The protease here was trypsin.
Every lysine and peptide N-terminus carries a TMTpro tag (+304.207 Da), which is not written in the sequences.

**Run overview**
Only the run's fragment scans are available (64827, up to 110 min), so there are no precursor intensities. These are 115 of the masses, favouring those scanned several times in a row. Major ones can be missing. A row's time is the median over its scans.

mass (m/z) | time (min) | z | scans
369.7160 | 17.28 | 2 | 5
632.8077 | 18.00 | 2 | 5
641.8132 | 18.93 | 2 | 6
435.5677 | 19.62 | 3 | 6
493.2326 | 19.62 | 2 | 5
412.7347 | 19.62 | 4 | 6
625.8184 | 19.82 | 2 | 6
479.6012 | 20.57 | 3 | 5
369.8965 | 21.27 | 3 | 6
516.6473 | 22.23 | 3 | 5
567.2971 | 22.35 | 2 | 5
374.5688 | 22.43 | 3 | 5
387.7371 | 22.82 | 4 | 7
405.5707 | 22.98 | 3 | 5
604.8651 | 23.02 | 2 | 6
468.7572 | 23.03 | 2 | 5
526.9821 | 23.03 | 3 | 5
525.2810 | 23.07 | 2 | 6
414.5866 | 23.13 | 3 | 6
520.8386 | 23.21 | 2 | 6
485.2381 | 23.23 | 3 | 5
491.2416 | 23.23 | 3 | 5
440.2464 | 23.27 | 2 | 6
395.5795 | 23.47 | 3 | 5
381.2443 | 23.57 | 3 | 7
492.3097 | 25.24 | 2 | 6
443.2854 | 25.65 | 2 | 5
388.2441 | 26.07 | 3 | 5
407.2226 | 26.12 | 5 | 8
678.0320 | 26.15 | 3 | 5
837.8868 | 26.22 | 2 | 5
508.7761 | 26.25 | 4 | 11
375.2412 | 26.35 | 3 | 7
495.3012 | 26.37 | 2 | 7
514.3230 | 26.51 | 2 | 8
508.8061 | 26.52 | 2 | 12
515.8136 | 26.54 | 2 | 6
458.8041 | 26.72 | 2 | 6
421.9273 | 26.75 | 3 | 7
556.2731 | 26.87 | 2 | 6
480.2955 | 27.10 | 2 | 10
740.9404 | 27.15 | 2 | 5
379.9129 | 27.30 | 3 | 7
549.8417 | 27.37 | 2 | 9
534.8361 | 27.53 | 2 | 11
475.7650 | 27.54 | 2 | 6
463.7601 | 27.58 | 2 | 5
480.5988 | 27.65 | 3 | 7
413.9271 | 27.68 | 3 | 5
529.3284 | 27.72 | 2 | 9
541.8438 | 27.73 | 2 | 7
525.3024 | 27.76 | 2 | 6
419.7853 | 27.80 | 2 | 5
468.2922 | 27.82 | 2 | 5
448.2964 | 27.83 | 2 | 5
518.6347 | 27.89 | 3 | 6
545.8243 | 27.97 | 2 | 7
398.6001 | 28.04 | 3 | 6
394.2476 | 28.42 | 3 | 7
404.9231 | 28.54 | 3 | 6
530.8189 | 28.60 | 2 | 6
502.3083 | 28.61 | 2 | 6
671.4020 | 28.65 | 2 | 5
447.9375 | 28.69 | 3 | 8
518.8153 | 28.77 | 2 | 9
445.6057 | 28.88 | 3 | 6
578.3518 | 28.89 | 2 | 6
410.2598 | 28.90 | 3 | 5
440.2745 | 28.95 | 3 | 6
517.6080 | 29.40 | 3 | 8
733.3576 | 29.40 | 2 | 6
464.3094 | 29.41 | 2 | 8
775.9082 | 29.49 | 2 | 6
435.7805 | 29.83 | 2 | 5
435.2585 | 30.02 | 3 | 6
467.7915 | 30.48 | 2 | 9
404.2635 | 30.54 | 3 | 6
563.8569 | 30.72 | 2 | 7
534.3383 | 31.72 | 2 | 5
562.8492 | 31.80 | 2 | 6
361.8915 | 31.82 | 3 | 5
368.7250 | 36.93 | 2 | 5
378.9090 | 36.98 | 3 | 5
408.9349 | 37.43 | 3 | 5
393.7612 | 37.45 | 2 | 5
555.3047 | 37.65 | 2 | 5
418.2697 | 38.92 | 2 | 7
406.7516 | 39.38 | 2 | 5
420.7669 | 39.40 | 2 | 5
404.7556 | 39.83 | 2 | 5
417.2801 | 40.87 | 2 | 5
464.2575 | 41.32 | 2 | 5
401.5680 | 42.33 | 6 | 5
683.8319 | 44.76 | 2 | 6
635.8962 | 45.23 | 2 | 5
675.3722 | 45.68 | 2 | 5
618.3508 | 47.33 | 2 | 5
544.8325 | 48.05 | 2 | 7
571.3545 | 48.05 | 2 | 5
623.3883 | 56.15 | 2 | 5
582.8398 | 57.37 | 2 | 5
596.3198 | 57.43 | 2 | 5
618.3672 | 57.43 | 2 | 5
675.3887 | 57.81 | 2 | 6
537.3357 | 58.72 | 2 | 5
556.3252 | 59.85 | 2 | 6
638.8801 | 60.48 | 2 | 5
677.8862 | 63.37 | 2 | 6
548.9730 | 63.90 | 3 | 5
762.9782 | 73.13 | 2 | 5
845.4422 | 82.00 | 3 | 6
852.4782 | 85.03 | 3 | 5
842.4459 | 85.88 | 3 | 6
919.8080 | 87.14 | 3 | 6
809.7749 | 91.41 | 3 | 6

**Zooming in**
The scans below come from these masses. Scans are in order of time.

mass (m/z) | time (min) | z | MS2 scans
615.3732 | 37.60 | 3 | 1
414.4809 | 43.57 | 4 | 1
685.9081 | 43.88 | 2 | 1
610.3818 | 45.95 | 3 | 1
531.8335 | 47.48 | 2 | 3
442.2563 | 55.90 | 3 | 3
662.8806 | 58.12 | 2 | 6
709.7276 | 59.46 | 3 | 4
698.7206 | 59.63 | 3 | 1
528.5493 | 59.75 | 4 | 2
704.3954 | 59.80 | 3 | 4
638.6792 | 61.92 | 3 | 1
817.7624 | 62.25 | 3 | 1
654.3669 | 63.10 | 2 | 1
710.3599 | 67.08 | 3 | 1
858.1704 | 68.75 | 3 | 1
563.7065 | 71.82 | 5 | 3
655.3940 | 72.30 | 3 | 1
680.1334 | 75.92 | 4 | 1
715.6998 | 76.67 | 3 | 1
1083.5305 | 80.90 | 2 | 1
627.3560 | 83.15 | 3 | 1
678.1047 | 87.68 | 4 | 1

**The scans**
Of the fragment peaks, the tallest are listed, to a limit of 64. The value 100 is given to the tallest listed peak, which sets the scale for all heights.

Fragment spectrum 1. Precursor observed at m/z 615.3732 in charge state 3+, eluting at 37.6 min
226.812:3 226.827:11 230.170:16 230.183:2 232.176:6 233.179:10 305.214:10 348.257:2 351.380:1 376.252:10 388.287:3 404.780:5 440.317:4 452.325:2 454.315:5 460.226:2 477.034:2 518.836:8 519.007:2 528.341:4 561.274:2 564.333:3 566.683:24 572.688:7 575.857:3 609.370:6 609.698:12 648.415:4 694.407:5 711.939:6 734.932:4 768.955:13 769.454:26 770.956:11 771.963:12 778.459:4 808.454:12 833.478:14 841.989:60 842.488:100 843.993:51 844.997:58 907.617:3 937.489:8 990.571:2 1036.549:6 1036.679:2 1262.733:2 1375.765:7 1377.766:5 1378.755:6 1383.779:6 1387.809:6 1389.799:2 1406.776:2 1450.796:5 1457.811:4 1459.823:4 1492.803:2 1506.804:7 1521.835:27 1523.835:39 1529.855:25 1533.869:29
Fragment assignments:
p-NH3 3+ 609.698
y4 808.454
intact tag 305.214
b1 376.252
y5 937.489
b4 2+ 518.836
y6 1036.549
p-H2O 3+ 609.370
b2 2+ 404.780
y3 694.407
b3 2+ 454.315
y7 2+ 734.932
b5 2+ 575.857
b3 907.617
a1 348.257
Peptide candidates:
  AKVENKDQ | 0.90

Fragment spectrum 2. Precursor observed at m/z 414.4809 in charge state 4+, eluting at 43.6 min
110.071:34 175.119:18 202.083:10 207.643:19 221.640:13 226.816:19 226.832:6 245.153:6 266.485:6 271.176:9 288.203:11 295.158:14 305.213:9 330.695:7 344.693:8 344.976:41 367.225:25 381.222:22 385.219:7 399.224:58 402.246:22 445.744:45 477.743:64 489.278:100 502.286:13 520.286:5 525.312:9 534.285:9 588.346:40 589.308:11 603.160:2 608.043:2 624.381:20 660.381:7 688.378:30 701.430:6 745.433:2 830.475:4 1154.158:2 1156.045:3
Fragment assignments:
y4 489.278
b5 2+ 477.743
y5 588.346
imm(H) 110.071
b3 688.378
y3 402.246
b3-CH4SO 624.381
y1 175.119
b2 2+ 295.158
b1 2+ 221.640
y2 288.203
b2 589.308
internal SN 202.083
b6 2+ 534.285
y2-NH3 271.176
intact tag 305.213
b2-CH4SO 525.312
b3 2+ 344.693
y3-NH3 385.219
a3 660.381
y6 701.430
y7 830.475
Peptide candidates:
  HM(ox)VHELVSNLR | 0.99

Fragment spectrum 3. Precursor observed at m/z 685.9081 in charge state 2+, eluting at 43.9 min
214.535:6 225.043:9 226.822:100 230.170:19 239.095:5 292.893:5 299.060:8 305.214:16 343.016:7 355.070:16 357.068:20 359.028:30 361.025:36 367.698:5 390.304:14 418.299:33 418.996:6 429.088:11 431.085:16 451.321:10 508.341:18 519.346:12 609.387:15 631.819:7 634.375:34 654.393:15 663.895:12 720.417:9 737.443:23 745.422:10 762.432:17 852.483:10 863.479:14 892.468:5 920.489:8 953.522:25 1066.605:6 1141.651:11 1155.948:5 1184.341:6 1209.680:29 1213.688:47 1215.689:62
Fragment assignments:
b3 634.375
b1 418.299
y6 953.522
y4 737.443
y2 508.341
b4 762.432
intact tag 305.214
y3 609.387
b5 863.479
a1 390.304
b2 519.346
y1 451.321
y5 852.483
y4-NH3 720.417
b6 920.489
Peptide candidates:
  ITDQTGK | 0.99

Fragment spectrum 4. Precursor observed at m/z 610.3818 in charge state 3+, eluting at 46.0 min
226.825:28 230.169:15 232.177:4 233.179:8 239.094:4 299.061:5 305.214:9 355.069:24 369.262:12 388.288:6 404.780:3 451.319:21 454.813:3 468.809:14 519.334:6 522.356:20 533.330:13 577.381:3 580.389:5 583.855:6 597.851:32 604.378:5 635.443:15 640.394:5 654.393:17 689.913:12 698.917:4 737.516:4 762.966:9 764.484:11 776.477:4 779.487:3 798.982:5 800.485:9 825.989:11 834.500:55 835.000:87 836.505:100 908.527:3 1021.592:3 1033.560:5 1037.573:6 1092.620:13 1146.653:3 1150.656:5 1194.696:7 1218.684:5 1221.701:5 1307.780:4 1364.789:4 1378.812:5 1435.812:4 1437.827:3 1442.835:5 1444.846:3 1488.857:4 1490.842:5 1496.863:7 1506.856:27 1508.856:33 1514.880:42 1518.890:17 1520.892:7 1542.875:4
Fragment assignments:
b5 2+ 597.851
y1 451.319
y2 522.356
b6 2+ 654.393
y3 635.443
b3 2+ 468.809
b4 2+ 533.330
y7 1092.620
b7 2+ 689.913
b1 2+ 369.262
y4 764.484
intact tag 305.214
b5 1194.696
b7 1378.812
p-H2O 3+ 604.378
b1 737.516
b6 1307.780
b2 2+ 404.780
y6 1021.592
Peptide candidates:
  KAQEELAK | 0.99

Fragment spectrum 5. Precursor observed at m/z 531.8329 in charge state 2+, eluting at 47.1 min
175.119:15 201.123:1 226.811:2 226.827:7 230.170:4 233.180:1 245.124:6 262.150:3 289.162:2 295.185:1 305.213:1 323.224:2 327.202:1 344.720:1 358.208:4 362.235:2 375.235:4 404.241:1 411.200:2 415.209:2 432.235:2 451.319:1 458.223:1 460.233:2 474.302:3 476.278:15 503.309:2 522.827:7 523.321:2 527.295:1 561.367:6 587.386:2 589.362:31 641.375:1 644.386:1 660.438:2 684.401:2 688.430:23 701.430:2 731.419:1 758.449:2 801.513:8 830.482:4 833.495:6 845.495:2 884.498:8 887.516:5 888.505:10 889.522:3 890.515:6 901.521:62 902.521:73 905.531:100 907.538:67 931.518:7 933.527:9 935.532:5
Fragment assignments:
b3 589.362
b4 688.430
y1 175.119
b2 476.278
b5 801.513
p-H2O 2+ 522.827
y2-NH3 245.124
a3 561.367
y3-NH3 358.208
y3 375.235
y4 474.302
y2 262.150
y6 701.430
a4 660.438
y6-NH3 684.401
y5 587.386
p-NH3 2+ 523.321
b1 362.235
internal NIV 327.202
intact tag 305.213
Peptide candidates:
  GNIVLSR | 0.99

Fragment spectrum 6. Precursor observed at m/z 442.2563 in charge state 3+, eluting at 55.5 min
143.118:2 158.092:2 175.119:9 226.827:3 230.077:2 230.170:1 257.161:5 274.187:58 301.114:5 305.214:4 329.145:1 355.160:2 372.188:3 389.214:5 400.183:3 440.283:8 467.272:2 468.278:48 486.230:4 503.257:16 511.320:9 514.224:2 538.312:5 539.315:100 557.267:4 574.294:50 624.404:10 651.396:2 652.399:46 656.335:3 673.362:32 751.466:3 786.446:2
Fragment assignments:
b2 539.315
y2 274.187
y5 574.294
b1 468.278
b3 652.399
y6 673.362
y4 503.257
a3 624.404
y1 175.119
a2 511.320
a1 440.283
internal AND 301.114
y3 389.214
y2-NH3 257.161
y5-NH3 557.267
y4-NH3 486.230
intact tag 305.214
b4 751.466
y3-NH3 372.188
internal VAND 400.183
y6-NH3 656.335
y7 786.446
y1-NH3 158.092
internal ND 230.077
internal NDV 329.145
Peptide candidates:
  YAIVANDVR | 0.99

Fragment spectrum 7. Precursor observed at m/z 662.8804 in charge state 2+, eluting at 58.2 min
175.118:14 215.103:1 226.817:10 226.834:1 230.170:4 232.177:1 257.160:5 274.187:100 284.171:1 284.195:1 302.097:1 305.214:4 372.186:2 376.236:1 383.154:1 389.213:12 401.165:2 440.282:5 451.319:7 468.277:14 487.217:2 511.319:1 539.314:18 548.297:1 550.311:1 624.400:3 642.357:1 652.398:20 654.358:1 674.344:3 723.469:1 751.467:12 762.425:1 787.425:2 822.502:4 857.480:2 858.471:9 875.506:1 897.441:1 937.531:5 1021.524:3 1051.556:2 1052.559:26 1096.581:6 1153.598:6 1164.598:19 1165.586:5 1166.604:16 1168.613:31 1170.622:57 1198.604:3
The same neutral mass as scan 6, in a different charge state, but 3 min later. Recurring here: that scan's b1, b2, b3, b4, y1, y2 and y3.
Fragment assignments:
y2 274.187
b3 652.398
b2 539.314
y1 175.118
b1 468.277
b4 751.467
y3 389.213
a1 440.282
y2-NH3 257.160
intact tag 305.214
b5 822.502
a3 624.400
y3-NH3 372.186
y8 857.480
internal AIV 284.195
internal DV 215.103
a2 511.319
a4 723.469
Peptide candidates:
  YAIVANDVR | 0.99

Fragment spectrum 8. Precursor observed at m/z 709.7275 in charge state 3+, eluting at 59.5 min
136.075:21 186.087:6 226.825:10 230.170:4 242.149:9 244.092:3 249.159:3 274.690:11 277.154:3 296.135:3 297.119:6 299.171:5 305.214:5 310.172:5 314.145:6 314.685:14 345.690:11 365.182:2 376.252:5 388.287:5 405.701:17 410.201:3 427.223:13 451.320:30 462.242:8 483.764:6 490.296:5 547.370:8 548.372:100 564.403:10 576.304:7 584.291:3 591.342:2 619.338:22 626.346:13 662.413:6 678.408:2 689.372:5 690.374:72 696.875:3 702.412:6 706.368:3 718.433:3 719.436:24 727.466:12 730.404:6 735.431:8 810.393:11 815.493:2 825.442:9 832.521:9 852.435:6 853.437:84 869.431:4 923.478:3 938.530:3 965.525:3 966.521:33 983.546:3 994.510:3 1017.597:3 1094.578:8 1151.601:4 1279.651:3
Fragment assignments: -
Peptide candidates: no reliable match

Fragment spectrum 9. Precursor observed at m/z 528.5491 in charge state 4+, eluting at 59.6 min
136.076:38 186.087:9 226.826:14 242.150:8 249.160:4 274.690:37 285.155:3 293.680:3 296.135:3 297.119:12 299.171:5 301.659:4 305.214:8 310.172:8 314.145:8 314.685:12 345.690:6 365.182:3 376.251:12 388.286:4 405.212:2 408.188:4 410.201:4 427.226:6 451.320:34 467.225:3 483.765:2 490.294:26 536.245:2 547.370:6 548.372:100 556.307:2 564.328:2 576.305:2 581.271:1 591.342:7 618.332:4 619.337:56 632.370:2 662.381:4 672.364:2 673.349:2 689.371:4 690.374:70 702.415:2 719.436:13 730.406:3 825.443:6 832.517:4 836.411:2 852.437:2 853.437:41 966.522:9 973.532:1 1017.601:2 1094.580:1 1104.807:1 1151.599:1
Fragment assignments:
y2 548.372
b4 690.374
b3 619.337
b5 853.437
imm(Y) 136.076
y2 2+ 274.690
y1 451.320
b2 490.294
y4 719.436
b1 376.251
b6 966.522
internal QG 186.087
intact tag 305.214
internal LQ 242.150
internal QGQ 314.145
a3 591.342
a5 825.443
internal LQG 299.171
a4 662.381
y5 832.517
internal LGN 285.155
internal YLQ 405.212
y7 1017.601
b5-NH3 836.411
y4-NH3 702.415
b4-NH3 673.349
b4-H2O 672.364
b8 1151.599
b7 1094.580
Peptide candidates:
  ANEAYLQGQLGNPK | 0.99

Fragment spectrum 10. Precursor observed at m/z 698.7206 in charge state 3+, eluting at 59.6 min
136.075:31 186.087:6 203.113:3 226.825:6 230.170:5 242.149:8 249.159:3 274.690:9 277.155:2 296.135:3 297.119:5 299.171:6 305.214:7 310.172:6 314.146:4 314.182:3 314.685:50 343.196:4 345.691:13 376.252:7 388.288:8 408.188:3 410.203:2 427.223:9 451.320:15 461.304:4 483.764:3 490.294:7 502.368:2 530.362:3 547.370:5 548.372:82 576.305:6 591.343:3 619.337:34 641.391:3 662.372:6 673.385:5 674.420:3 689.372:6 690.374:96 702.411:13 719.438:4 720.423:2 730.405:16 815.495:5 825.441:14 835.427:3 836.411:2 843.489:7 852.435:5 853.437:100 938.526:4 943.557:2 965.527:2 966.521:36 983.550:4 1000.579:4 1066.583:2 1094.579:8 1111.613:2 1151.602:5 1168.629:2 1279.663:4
Against scan 9, this peptide measures about 17.03 Da lighter. Shared peaks include scan 9's b4, b5, b6, b7, b8, y1, y2 and y2 2+. Shifted by that mass: that scan's y4 to 702.411, y5 to 815.495, y7 to 1000.579.
Fragment assignments:
b5 853.437
b4 690.374
y2 548.372
y3-NH3 2+ 314.685
b6 966.521
b3 619.337
imm(Y) 136.075
y1 451.320
a5 825.441
y4 702.411
y2 2+ 274.690
b7 1094.579
internal LQ 242.149
intact tag 305.214
b1 376.252
b2 490.294
internal QG 186.087
internal LQG 299.171
b8 1151.602
y5 815.495
y7 1000.579
internal QGQ 314.146
y4-NH3 2+ 343.196
a6 938.526
b9 1279.663
y7-NH3 983.550
b5-H2O 835.427
a3 591.343
internal YL-CO 249.159
y2-H2O 530.362
internal YL 277.155
y8-NH3 1111.613
b5-NH3 836.411
y6 943.557
a7 1066.583
Peptide candidates:
  ANEAYLQGQLGN(-nh3)PK | 0.70

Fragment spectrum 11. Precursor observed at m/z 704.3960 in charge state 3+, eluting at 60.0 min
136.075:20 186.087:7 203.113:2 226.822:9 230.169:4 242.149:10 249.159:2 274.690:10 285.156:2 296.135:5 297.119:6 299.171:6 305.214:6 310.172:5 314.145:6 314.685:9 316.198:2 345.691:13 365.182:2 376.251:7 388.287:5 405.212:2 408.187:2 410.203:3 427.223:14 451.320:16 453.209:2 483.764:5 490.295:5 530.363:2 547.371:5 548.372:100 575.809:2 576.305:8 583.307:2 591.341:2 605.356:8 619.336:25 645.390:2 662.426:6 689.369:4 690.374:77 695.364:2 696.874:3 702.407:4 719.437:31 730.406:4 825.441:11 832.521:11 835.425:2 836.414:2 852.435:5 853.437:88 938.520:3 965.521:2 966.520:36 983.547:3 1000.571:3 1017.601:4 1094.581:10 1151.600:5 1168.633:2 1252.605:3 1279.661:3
Same neutral mass as scan 9, in a different charge state and at about the same time. The peaks in common include scan 9's b7, b8, y1, y2, y2 2+, y4, y5 and y7.
Fragment assignments:
y2 548.372
b5 853.437
b4 690.374
b6 966.520
y4 719.437
b3 619.336
imm(Y) 136.075
y1 451.320
a5 825.441
y5 832.521
internal LQ 242.149
y2 2+ 274.690
b7 1094.581
internal QG 186.087
b1 376.251
internal LQG 299.171
internal QGQ 314.145
intact tag 305.214
b2 490.295
b8 1151.600
y7 1017.601
y4-NH3 702.407
a6 938.520
y7-NH3 1000.571
b9 1279.661
internal YLQ 405.212
b5-H2O 835.425
a3 591.341
y2-H2O 530.363
internal LGN 285.156
b5-NH3 836.414
y3-NH3 645.390
Peptide candidates:
  ANEAYLQGQLGNPK | 0.99

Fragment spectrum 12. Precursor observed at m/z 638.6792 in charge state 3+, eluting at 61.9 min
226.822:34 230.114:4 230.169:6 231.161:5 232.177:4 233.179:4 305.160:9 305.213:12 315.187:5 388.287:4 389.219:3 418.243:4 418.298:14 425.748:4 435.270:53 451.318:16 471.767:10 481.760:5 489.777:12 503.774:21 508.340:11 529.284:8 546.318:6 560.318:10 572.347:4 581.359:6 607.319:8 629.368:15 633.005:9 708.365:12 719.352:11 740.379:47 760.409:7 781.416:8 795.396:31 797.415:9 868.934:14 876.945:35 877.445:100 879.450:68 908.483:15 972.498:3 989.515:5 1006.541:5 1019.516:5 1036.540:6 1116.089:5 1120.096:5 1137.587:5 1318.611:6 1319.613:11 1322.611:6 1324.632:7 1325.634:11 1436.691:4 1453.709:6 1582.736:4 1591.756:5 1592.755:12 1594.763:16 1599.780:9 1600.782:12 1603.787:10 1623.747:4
Fragment assignments:
y3 435.270
b11 2+ 740.379
y7 795.396
b6 2+ 503.774
b3-NH3 629.368
y8 908.483
y6 708.365
intact tag 305.213
b7 2+ 560.318
y2-NH3 305.160
p-NH3 3+ 633.005
y5 607.319
b4-NH3 760.409
y9 1036.540
y13 1453.709
y10 1137.587
b6 1006.541
y9-NH3 1019.516
b3-NH3 2+ 315.187
b1 2+ 231.161
b6-NH3 989.515
y3-NH3 418.243
y13-NH3 1436.691
b2-NH3 572.347
b4 2+ 389.219
Peptide candidates:
  RQGMTQISTGDLFR | 0.99

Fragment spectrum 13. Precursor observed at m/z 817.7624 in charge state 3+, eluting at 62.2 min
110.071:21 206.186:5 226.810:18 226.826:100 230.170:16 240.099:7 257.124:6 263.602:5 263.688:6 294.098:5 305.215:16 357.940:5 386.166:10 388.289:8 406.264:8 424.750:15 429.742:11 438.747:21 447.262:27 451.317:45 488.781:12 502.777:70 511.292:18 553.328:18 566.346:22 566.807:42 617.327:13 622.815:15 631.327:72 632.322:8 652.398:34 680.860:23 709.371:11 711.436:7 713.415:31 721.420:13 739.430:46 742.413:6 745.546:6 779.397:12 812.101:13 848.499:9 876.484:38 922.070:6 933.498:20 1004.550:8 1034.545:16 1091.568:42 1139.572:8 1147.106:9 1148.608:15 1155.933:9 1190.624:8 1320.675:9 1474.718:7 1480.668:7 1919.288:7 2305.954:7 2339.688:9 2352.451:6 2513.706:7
Fragment assignments:
b8 2+ 631.327
b6 2+ 502.777
b4 739.430
y1 451.317
y7 1091.568
b7 2+ 566.807
b5 876.484
b3 652.398
y3 713.415
b9 2+ 680.860
y2 566.346
imm(H) 110.071
b5 2+ 438.747
y5 933.498
b2 553.328
intact tag 305.215
y6 1034.545
b8-NH3 2+ 622.815
b4-H2O 721.420
b12-H2O 2+ 779.397
b5-H2O 2+ 429.742
b10 2+ 709.371
internal QQE 386.166
a5 848.499
y8 1190.624
b1 406.264
b6 1004.550
a4 711.436
internal QQ 257.124
Peptide candidates:
  TFVSHQQEVGTGYFDK | 0.95

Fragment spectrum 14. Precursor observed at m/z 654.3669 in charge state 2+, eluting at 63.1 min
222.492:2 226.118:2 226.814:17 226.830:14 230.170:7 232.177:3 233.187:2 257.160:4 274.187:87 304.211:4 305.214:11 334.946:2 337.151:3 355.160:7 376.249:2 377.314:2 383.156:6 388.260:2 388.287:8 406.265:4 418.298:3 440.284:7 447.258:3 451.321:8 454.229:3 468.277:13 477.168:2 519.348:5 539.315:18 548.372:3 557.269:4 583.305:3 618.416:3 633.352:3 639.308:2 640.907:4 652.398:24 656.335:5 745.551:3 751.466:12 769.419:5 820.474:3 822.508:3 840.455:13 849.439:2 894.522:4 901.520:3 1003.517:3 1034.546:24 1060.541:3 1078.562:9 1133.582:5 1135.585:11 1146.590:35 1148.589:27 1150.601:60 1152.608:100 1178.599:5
Relative to scan 7, this peptide measures about 17.03 Da lighter. Shared peaks include that scan's b1, b2, b3, b4, b5 and y2. Shifted by that mass: scan 7's y8 to 840.455.
Fragment assignments:
y2 274.187
b7 1034.546
b3 652.398
b2 539.315
b1 468.277
y8 840.455
b4 751.466
intact tag 305.214
a1 440.284
internal VAN(-nh3)D 383.156
y7 769.419
y6 656.335
y5 557.269
y2-NH3 257.160
b5 822.508
y6-NH3 639.308
Peptide candidates:
  YAIVAN(-nh3)DVR | 0.65

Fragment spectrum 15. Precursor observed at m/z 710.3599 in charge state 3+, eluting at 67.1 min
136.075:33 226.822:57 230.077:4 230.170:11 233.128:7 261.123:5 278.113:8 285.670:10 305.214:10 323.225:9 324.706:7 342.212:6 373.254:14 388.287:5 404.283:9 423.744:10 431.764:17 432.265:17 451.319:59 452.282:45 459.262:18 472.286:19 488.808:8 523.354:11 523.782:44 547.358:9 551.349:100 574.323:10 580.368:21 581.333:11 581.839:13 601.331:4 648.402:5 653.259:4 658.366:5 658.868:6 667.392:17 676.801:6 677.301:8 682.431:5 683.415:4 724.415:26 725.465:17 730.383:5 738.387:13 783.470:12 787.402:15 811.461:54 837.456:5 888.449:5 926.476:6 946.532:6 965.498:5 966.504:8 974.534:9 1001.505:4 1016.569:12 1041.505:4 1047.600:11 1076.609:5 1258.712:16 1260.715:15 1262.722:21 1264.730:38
Fragment assignments:
b2 551.349
y1 451.319
b4 811.461
b1 452.282
imm(Y) 136.075
y4 724.415
y2 580.368
y3 667.392
a4 783.470
a2 523.354
intact tag 305.214
b5 974.534
a5 946.532
y6 926.476
b3 648.402
internal PYYND 653.259
y7 1041.505
Peptide candidates:
  FVPYYNDDSGSEK | 0.99

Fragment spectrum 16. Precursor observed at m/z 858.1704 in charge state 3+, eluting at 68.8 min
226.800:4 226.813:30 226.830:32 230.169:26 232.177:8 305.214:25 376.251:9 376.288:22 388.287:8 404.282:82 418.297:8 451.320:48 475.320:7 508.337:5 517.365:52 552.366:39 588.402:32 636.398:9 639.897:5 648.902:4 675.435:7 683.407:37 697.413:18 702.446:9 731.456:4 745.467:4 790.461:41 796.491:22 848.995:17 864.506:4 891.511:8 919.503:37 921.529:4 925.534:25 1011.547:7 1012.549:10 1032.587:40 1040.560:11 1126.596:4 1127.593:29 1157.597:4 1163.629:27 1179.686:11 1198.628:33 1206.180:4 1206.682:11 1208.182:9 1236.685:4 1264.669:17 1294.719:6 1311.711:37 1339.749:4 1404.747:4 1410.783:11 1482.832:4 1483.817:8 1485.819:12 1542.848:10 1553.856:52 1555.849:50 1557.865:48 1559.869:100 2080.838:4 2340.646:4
Fragment assignments:
b2 517.365
y1 451.320
intact tag 305.214
b7 2+ 697.413
y9 1179.686
y4 636.398
b1 418.297
y10 1294.719
b6 2+ 639.897
y2 508.337
y6 864.506
y12 2+ 921.529
b4 731.456
Peptide candidates:
  IVVDKDN(deam)TTIIDGAGK | 0.90

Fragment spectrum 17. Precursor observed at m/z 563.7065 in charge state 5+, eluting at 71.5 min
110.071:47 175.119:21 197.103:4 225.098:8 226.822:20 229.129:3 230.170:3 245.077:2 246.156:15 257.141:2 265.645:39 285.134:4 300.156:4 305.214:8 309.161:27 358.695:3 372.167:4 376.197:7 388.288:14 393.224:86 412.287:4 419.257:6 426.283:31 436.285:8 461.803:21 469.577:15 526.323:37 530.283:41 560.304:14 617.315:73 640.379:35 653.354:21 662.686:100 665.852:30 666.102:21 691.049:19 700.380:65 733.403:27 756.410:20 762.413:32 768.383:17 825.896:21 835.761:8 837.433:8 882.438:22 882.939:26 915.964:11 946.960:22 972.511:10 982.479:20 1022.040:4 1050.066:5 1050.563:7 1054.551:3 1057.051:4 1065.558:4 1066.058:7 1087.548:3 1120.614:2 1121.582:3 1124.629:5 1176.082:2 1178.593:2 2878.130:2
Fragment assignments:
b11 3+ 662.686
y3 393.224
y5 617.315
b12 3+ 700.380
imm(H) 110.071
y4 530.283
y4 2+ 265.645
b4 2+ 526.323
b6 2+ 640.379
b14 3+ 762.413
b2 2+ 426.283
y5 2+ 309.161
b13 3+ 733.403
y14 2+ M+1 882.939
y15 2+ 946.960
y14 2+ 882.438
y13 2+ 825.896
b3 2+ 461.803
y1 175.119
y16 2+ 982.479
y12 2+ 768.383
y2 246.156
y11 3+ 469.577
p-NH3 5+ 560.304
internal SH 225.098
intact tag 305.214
b12 2+ M+1 1050.563
y3-NH3 376.197
b1 419.257
b12 2+ 1050.066
internal SHF 372.167
internal HF 285.134
y5-H2O 2+ 300.156
internal SH-CO 197.103
y6 2+ 358.695
y9 1087.548
y2-NH3 229.129
internal HF-CO 257.141
internal DE 245.077
Peptide candidates:
  NKAELDEYREELVSHFAR | 0.99

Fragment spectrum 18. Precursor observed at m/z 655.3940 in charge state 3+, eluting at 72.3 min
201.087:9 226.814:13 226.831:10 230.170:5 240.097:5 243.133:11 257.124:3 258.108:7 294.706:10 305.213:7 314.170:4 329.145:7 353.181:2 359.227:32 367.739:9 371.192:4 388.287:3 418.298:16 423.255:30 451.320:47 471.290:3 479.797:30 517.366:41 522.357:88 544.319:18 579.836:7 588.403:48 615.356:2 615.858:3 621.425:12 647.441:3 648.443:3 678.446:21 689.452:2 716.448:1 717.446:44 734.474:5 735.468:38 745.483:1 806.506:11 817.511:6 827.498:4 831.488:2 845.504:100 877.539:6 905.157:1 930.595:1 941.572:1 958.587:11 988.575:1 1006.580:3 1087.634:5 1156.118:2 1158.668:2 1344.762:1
Fragment assignments:
b5 845.504
y2 522.357
b3 588.403
y1 451.320
b4 717.446
b2 517.366
y5 735.468
y4 678.446
b1 418.298
y3 621.425
y6 806.506
internal IE 243.133
b6 958.587
internal AE 201.087
internal AEQ 329.145
intact tag 305.213
internal EQ 258.108
a5 817.511
y7 877.539
b7 1087.634
internal EQ-H2O 240.097
internal IEA 314.170
internal EQI 371.192
b5-H2O 827.498
y8 1006.580
y10-NH3 2+ 615.858
internal AAGG 257.124
internal EQI-H2O 353.181
b8 1158.668
a4 689.452
y10-H2O 2+ 615.356
a6 930.595
y8-H2O 988.575
Peptide candidates:
  LVAEQIEAAGGVAK | 0.99

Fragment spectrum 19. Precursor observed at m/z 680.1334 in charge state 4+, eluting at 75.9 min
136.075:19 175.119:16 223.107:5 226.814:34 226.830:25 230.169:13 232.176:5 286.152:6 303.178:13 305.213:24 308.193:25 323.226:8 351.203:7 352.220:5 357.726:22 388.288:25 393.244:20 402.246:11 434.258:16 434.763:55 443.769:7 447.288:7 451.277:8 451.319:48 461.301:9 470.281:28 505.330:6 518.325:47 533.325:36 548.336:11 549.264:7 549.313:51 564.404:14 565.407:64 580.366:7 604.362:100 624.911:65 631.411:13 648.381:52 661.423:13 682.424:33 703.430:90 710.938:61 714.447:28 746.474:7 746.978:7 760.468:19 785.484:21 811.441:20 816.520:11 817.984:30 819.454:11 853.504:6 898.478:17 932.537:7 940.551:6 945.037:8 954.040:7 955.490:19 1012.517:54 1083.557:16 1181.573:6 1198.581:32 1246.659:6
Fragment assignments:
b3 604.362
b4 703.430
b6 2+ 624.911
b8 2+ 710.938
y9 1012.517
y5 648.381
y4 549.313
b2 533.325
b7 2+ 682.424
y11 1198.581
b10 2+ 817.984
intact tag 305.213
y6 811.441
y8 955.490
imm(Y) 136.075
b9 2+ 760.468
y7 898.478
b1 434.258
y10 1083.557
y1 175.119
y2 303.178
internal IKD 661.423
internal KD 548.336
y3 402.246
b5 816.520
b14-H2O 2+ 945.037
b14 2+ 954.040
a2 505.330
b11 2+ 853.504
y2-NH3 286.152
Peptide candidates:
  EVAVIKDGVDAGGSYVFVQR | 0.99

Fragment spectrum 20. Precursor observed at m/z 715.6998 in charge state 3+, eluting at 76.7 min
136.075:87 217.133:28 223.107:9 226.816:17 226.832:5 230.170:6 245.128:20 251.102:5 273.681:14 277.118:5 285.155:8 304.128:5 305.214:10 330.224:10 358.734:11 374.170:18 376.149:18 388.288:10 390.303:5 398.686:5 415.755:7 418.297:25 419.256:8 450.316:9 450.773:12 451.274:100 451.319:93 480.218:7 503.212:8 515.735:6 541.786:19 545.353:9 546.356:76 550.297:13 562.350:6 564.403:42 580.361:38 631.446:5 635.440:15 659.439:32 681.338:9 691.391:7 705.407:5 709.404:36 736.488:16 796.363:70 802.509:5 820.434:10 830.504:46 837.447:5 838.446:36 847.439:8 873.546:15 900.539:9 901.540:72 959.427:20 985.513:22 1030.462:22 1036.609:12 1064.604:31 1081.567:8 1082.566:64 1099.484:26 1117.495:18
Fragment assignments:
y1 451.319
imm(Y) 136.075
b4 796.363
y2 564.403
b7-H2O 1099.484
b6 1030.462
b5 959.427
b7 1117.495
y4 736.488
y3 635.440
b2 550.297
intact tag 305.214
b3 681.338
b1 419.256
Peptide candidates:
  NMMDYASYETALK | 0.99
Probably co-isolated: IQIGNAYPFEEEK (3+), giving b2 546.356, y2 580.361, b3 659.439, y3 709.404, b5 830.504, y4 838.446, b6 901.540, y5 985.513, b7 1064.604, y6 1082.566

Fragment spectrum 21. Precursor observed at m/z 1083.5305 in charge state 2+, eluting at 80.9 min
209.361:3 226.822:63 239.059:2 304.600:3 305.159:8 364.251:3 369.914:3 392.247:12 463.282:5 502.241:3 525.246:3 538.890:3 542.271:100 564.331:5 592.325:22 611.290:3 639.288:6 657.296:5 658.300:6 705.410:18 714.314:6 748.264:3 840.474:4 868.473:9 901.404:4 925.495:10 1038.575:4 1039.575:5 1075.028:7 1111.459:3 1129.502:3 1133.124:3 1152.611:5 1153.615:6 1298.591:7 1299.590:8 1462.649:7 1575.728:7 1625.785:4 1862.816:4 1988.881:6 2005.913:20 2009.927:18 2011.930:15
Fragment assignments:
y4 542.271
b3 592.325
b4 705.410
b1 392.247
b6 925.495
b5 868.473
y2-NH3 305.159
y11 M+1 1299.590
y11 1298.591
p-NH3 2+ 1075.028
y6 714.314
b8 M+1 1153.615
y5 657.296
a3 564.331
b2 463.282
b8 1152.611
b7 M+1 1039.575
b7 1038.575
a5 840.474
y9-NH3 1111.459
a1 364.251
y4-NH3 525.246
Peptide candidates:
  SAELYGINNWGN(deam)GYFR | 0.99

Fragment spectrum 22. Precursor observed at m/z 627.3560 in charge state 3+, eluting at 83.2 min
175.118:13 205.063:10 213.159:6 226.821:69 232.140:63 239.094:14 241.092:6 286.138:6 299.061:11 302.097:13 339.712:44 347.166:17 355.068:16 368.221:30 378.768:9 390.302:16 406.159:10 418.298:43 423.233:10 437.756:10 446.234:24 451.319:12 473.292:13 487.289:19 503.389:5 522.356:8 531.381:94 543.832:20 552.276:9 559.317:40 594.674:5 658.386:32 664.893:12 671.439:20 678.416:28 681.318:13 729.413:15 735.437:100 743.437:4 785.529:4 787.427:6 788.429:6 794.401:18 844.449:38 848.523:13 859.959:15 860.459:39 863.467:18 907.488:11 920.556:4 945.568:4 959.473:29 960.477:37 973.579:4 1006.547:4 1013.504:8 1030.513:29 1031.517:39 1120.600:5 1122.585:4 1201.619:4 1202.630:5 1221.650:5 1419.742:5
Fragment assignments:
b7 2+ 543.832
b6 2+ 487.289
y6 794.401
b10 2+ 729.413
y5 681.318
y1 175.118
b9 2+ 664.893
y7 907.488
y3 423.233
b5 2+ 437.756
y4 552.276
y9 1120.600
y12 1419.742
y8 1006.547
b6 973.579
b4-NH3 743.437
Peptide candidates:
  RGIENVIIEEFTR | 0.90
Probably co-isolated: LIM(ox)GLADGEVLVDGR (3+), giving y2 232.140, y3 347.166, y4 446.234, b2 531.381, y5 559.317, y6 658.386, b3 678.416, b4 735.437, y7 787.427, y8 844.449, b5 848.523, y9 959.473, y10 1030.513

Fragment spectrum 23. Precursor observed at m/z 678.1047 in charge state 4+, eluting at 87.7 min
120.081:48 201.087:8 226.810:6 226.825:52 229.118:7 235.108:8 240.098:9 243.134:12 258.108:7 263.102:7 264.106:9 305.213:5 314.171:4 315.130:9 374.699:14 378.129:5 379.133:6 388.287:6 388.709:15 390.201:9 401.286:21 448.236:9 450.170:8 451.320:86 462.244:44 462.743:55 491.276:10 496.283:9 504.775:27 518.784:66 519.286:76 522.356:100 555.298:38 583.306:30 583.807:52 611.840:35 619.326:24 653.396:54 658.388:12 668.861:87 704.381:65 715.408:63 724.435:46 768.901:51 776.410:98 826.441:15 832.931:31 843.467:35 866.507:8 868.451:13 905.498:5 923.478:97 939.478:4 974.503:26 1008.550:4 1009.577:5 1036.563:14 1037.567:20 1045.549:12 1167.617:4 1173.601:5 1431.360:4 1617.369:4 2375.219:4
Fragment assignments:
b9 2+ 668.861
b10 2+ 704.381
y7 715.408
b11 2+ 768.901
imm(F) 120.081
b7 2+ 555.298
y8 843.467
b8 2+ 611.840
b12 2+ 832.931
b6 2+ 504.775
y9 974.503
y3 401.286
y8-NH3 826.441
b4 2+ 374.699
b13 2+ 868.451
y10 1045.549
y6 658.388
b5 2+ 448.236
internal NAE 315.130
internal AAD 258.108
intact tag 305.213
internal DDF 378.129
y11 1173.601
b6 1008.550
Peptide candidates:
  RGDDFITLNAEQAMQGAADILR | 0.99
Probably co-isolated: DAGLDFIEAAAMAK (3+), giving y1 451.320, b2 491.276, y2 522.356, y3 653.396, y4 724.435, b5 776.410, y6 866.507, b6 923.478, b7 1036.563

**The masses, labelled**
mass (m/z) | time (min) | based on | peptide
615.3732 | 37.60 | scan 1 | AKVENKDQ
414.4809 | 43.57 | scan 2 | HM(ox)VHELVSNLR
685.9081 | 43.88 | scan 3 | ITDQTGK
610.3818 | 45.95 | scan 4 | KAQEELAK
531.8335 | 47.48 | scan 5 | GNIVLSR
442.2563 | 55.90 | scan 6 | YAIVANDVR
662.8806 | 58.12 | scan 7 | YAIVANDVR
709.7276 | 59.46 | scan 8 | not assigned
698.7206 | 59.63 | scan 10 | ANEAYLQGQLGN(-nh3)PK (uncertain)
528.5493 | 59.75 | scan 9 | ANEAYLQGQLGNPK
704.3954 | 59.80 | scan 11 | ANEAYLQGQLGNPK
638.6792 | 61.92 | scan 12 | RQGMTQISTGDLFR
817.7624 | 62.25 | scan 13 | TFVSHQQEVGTGYFDK
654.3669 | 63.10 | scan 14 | YAIVAN(-nh3)DVR (uncertain)
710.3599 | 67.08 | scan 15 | FVPYYNDDSGSEK
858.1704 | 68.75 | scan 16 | IVVDKDN(deam)TTIIDGAGK
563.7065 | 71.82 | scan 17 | NKAELDEYREELVSHFAR
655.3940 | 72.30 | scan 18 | LVAEQIEAAGGVAK
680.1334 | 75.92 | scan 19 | EVAVIKDGVDAGGSYVFVQR
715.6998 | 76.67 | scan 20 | NMMDYASYETALK
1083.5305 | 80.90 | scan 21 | SAELYGINNWGN(deam)GYFR
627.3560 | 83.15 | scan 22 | RGIENVIIEEFTR
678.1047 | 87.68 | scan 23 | RGDDFITLNAEQAMQGAADILR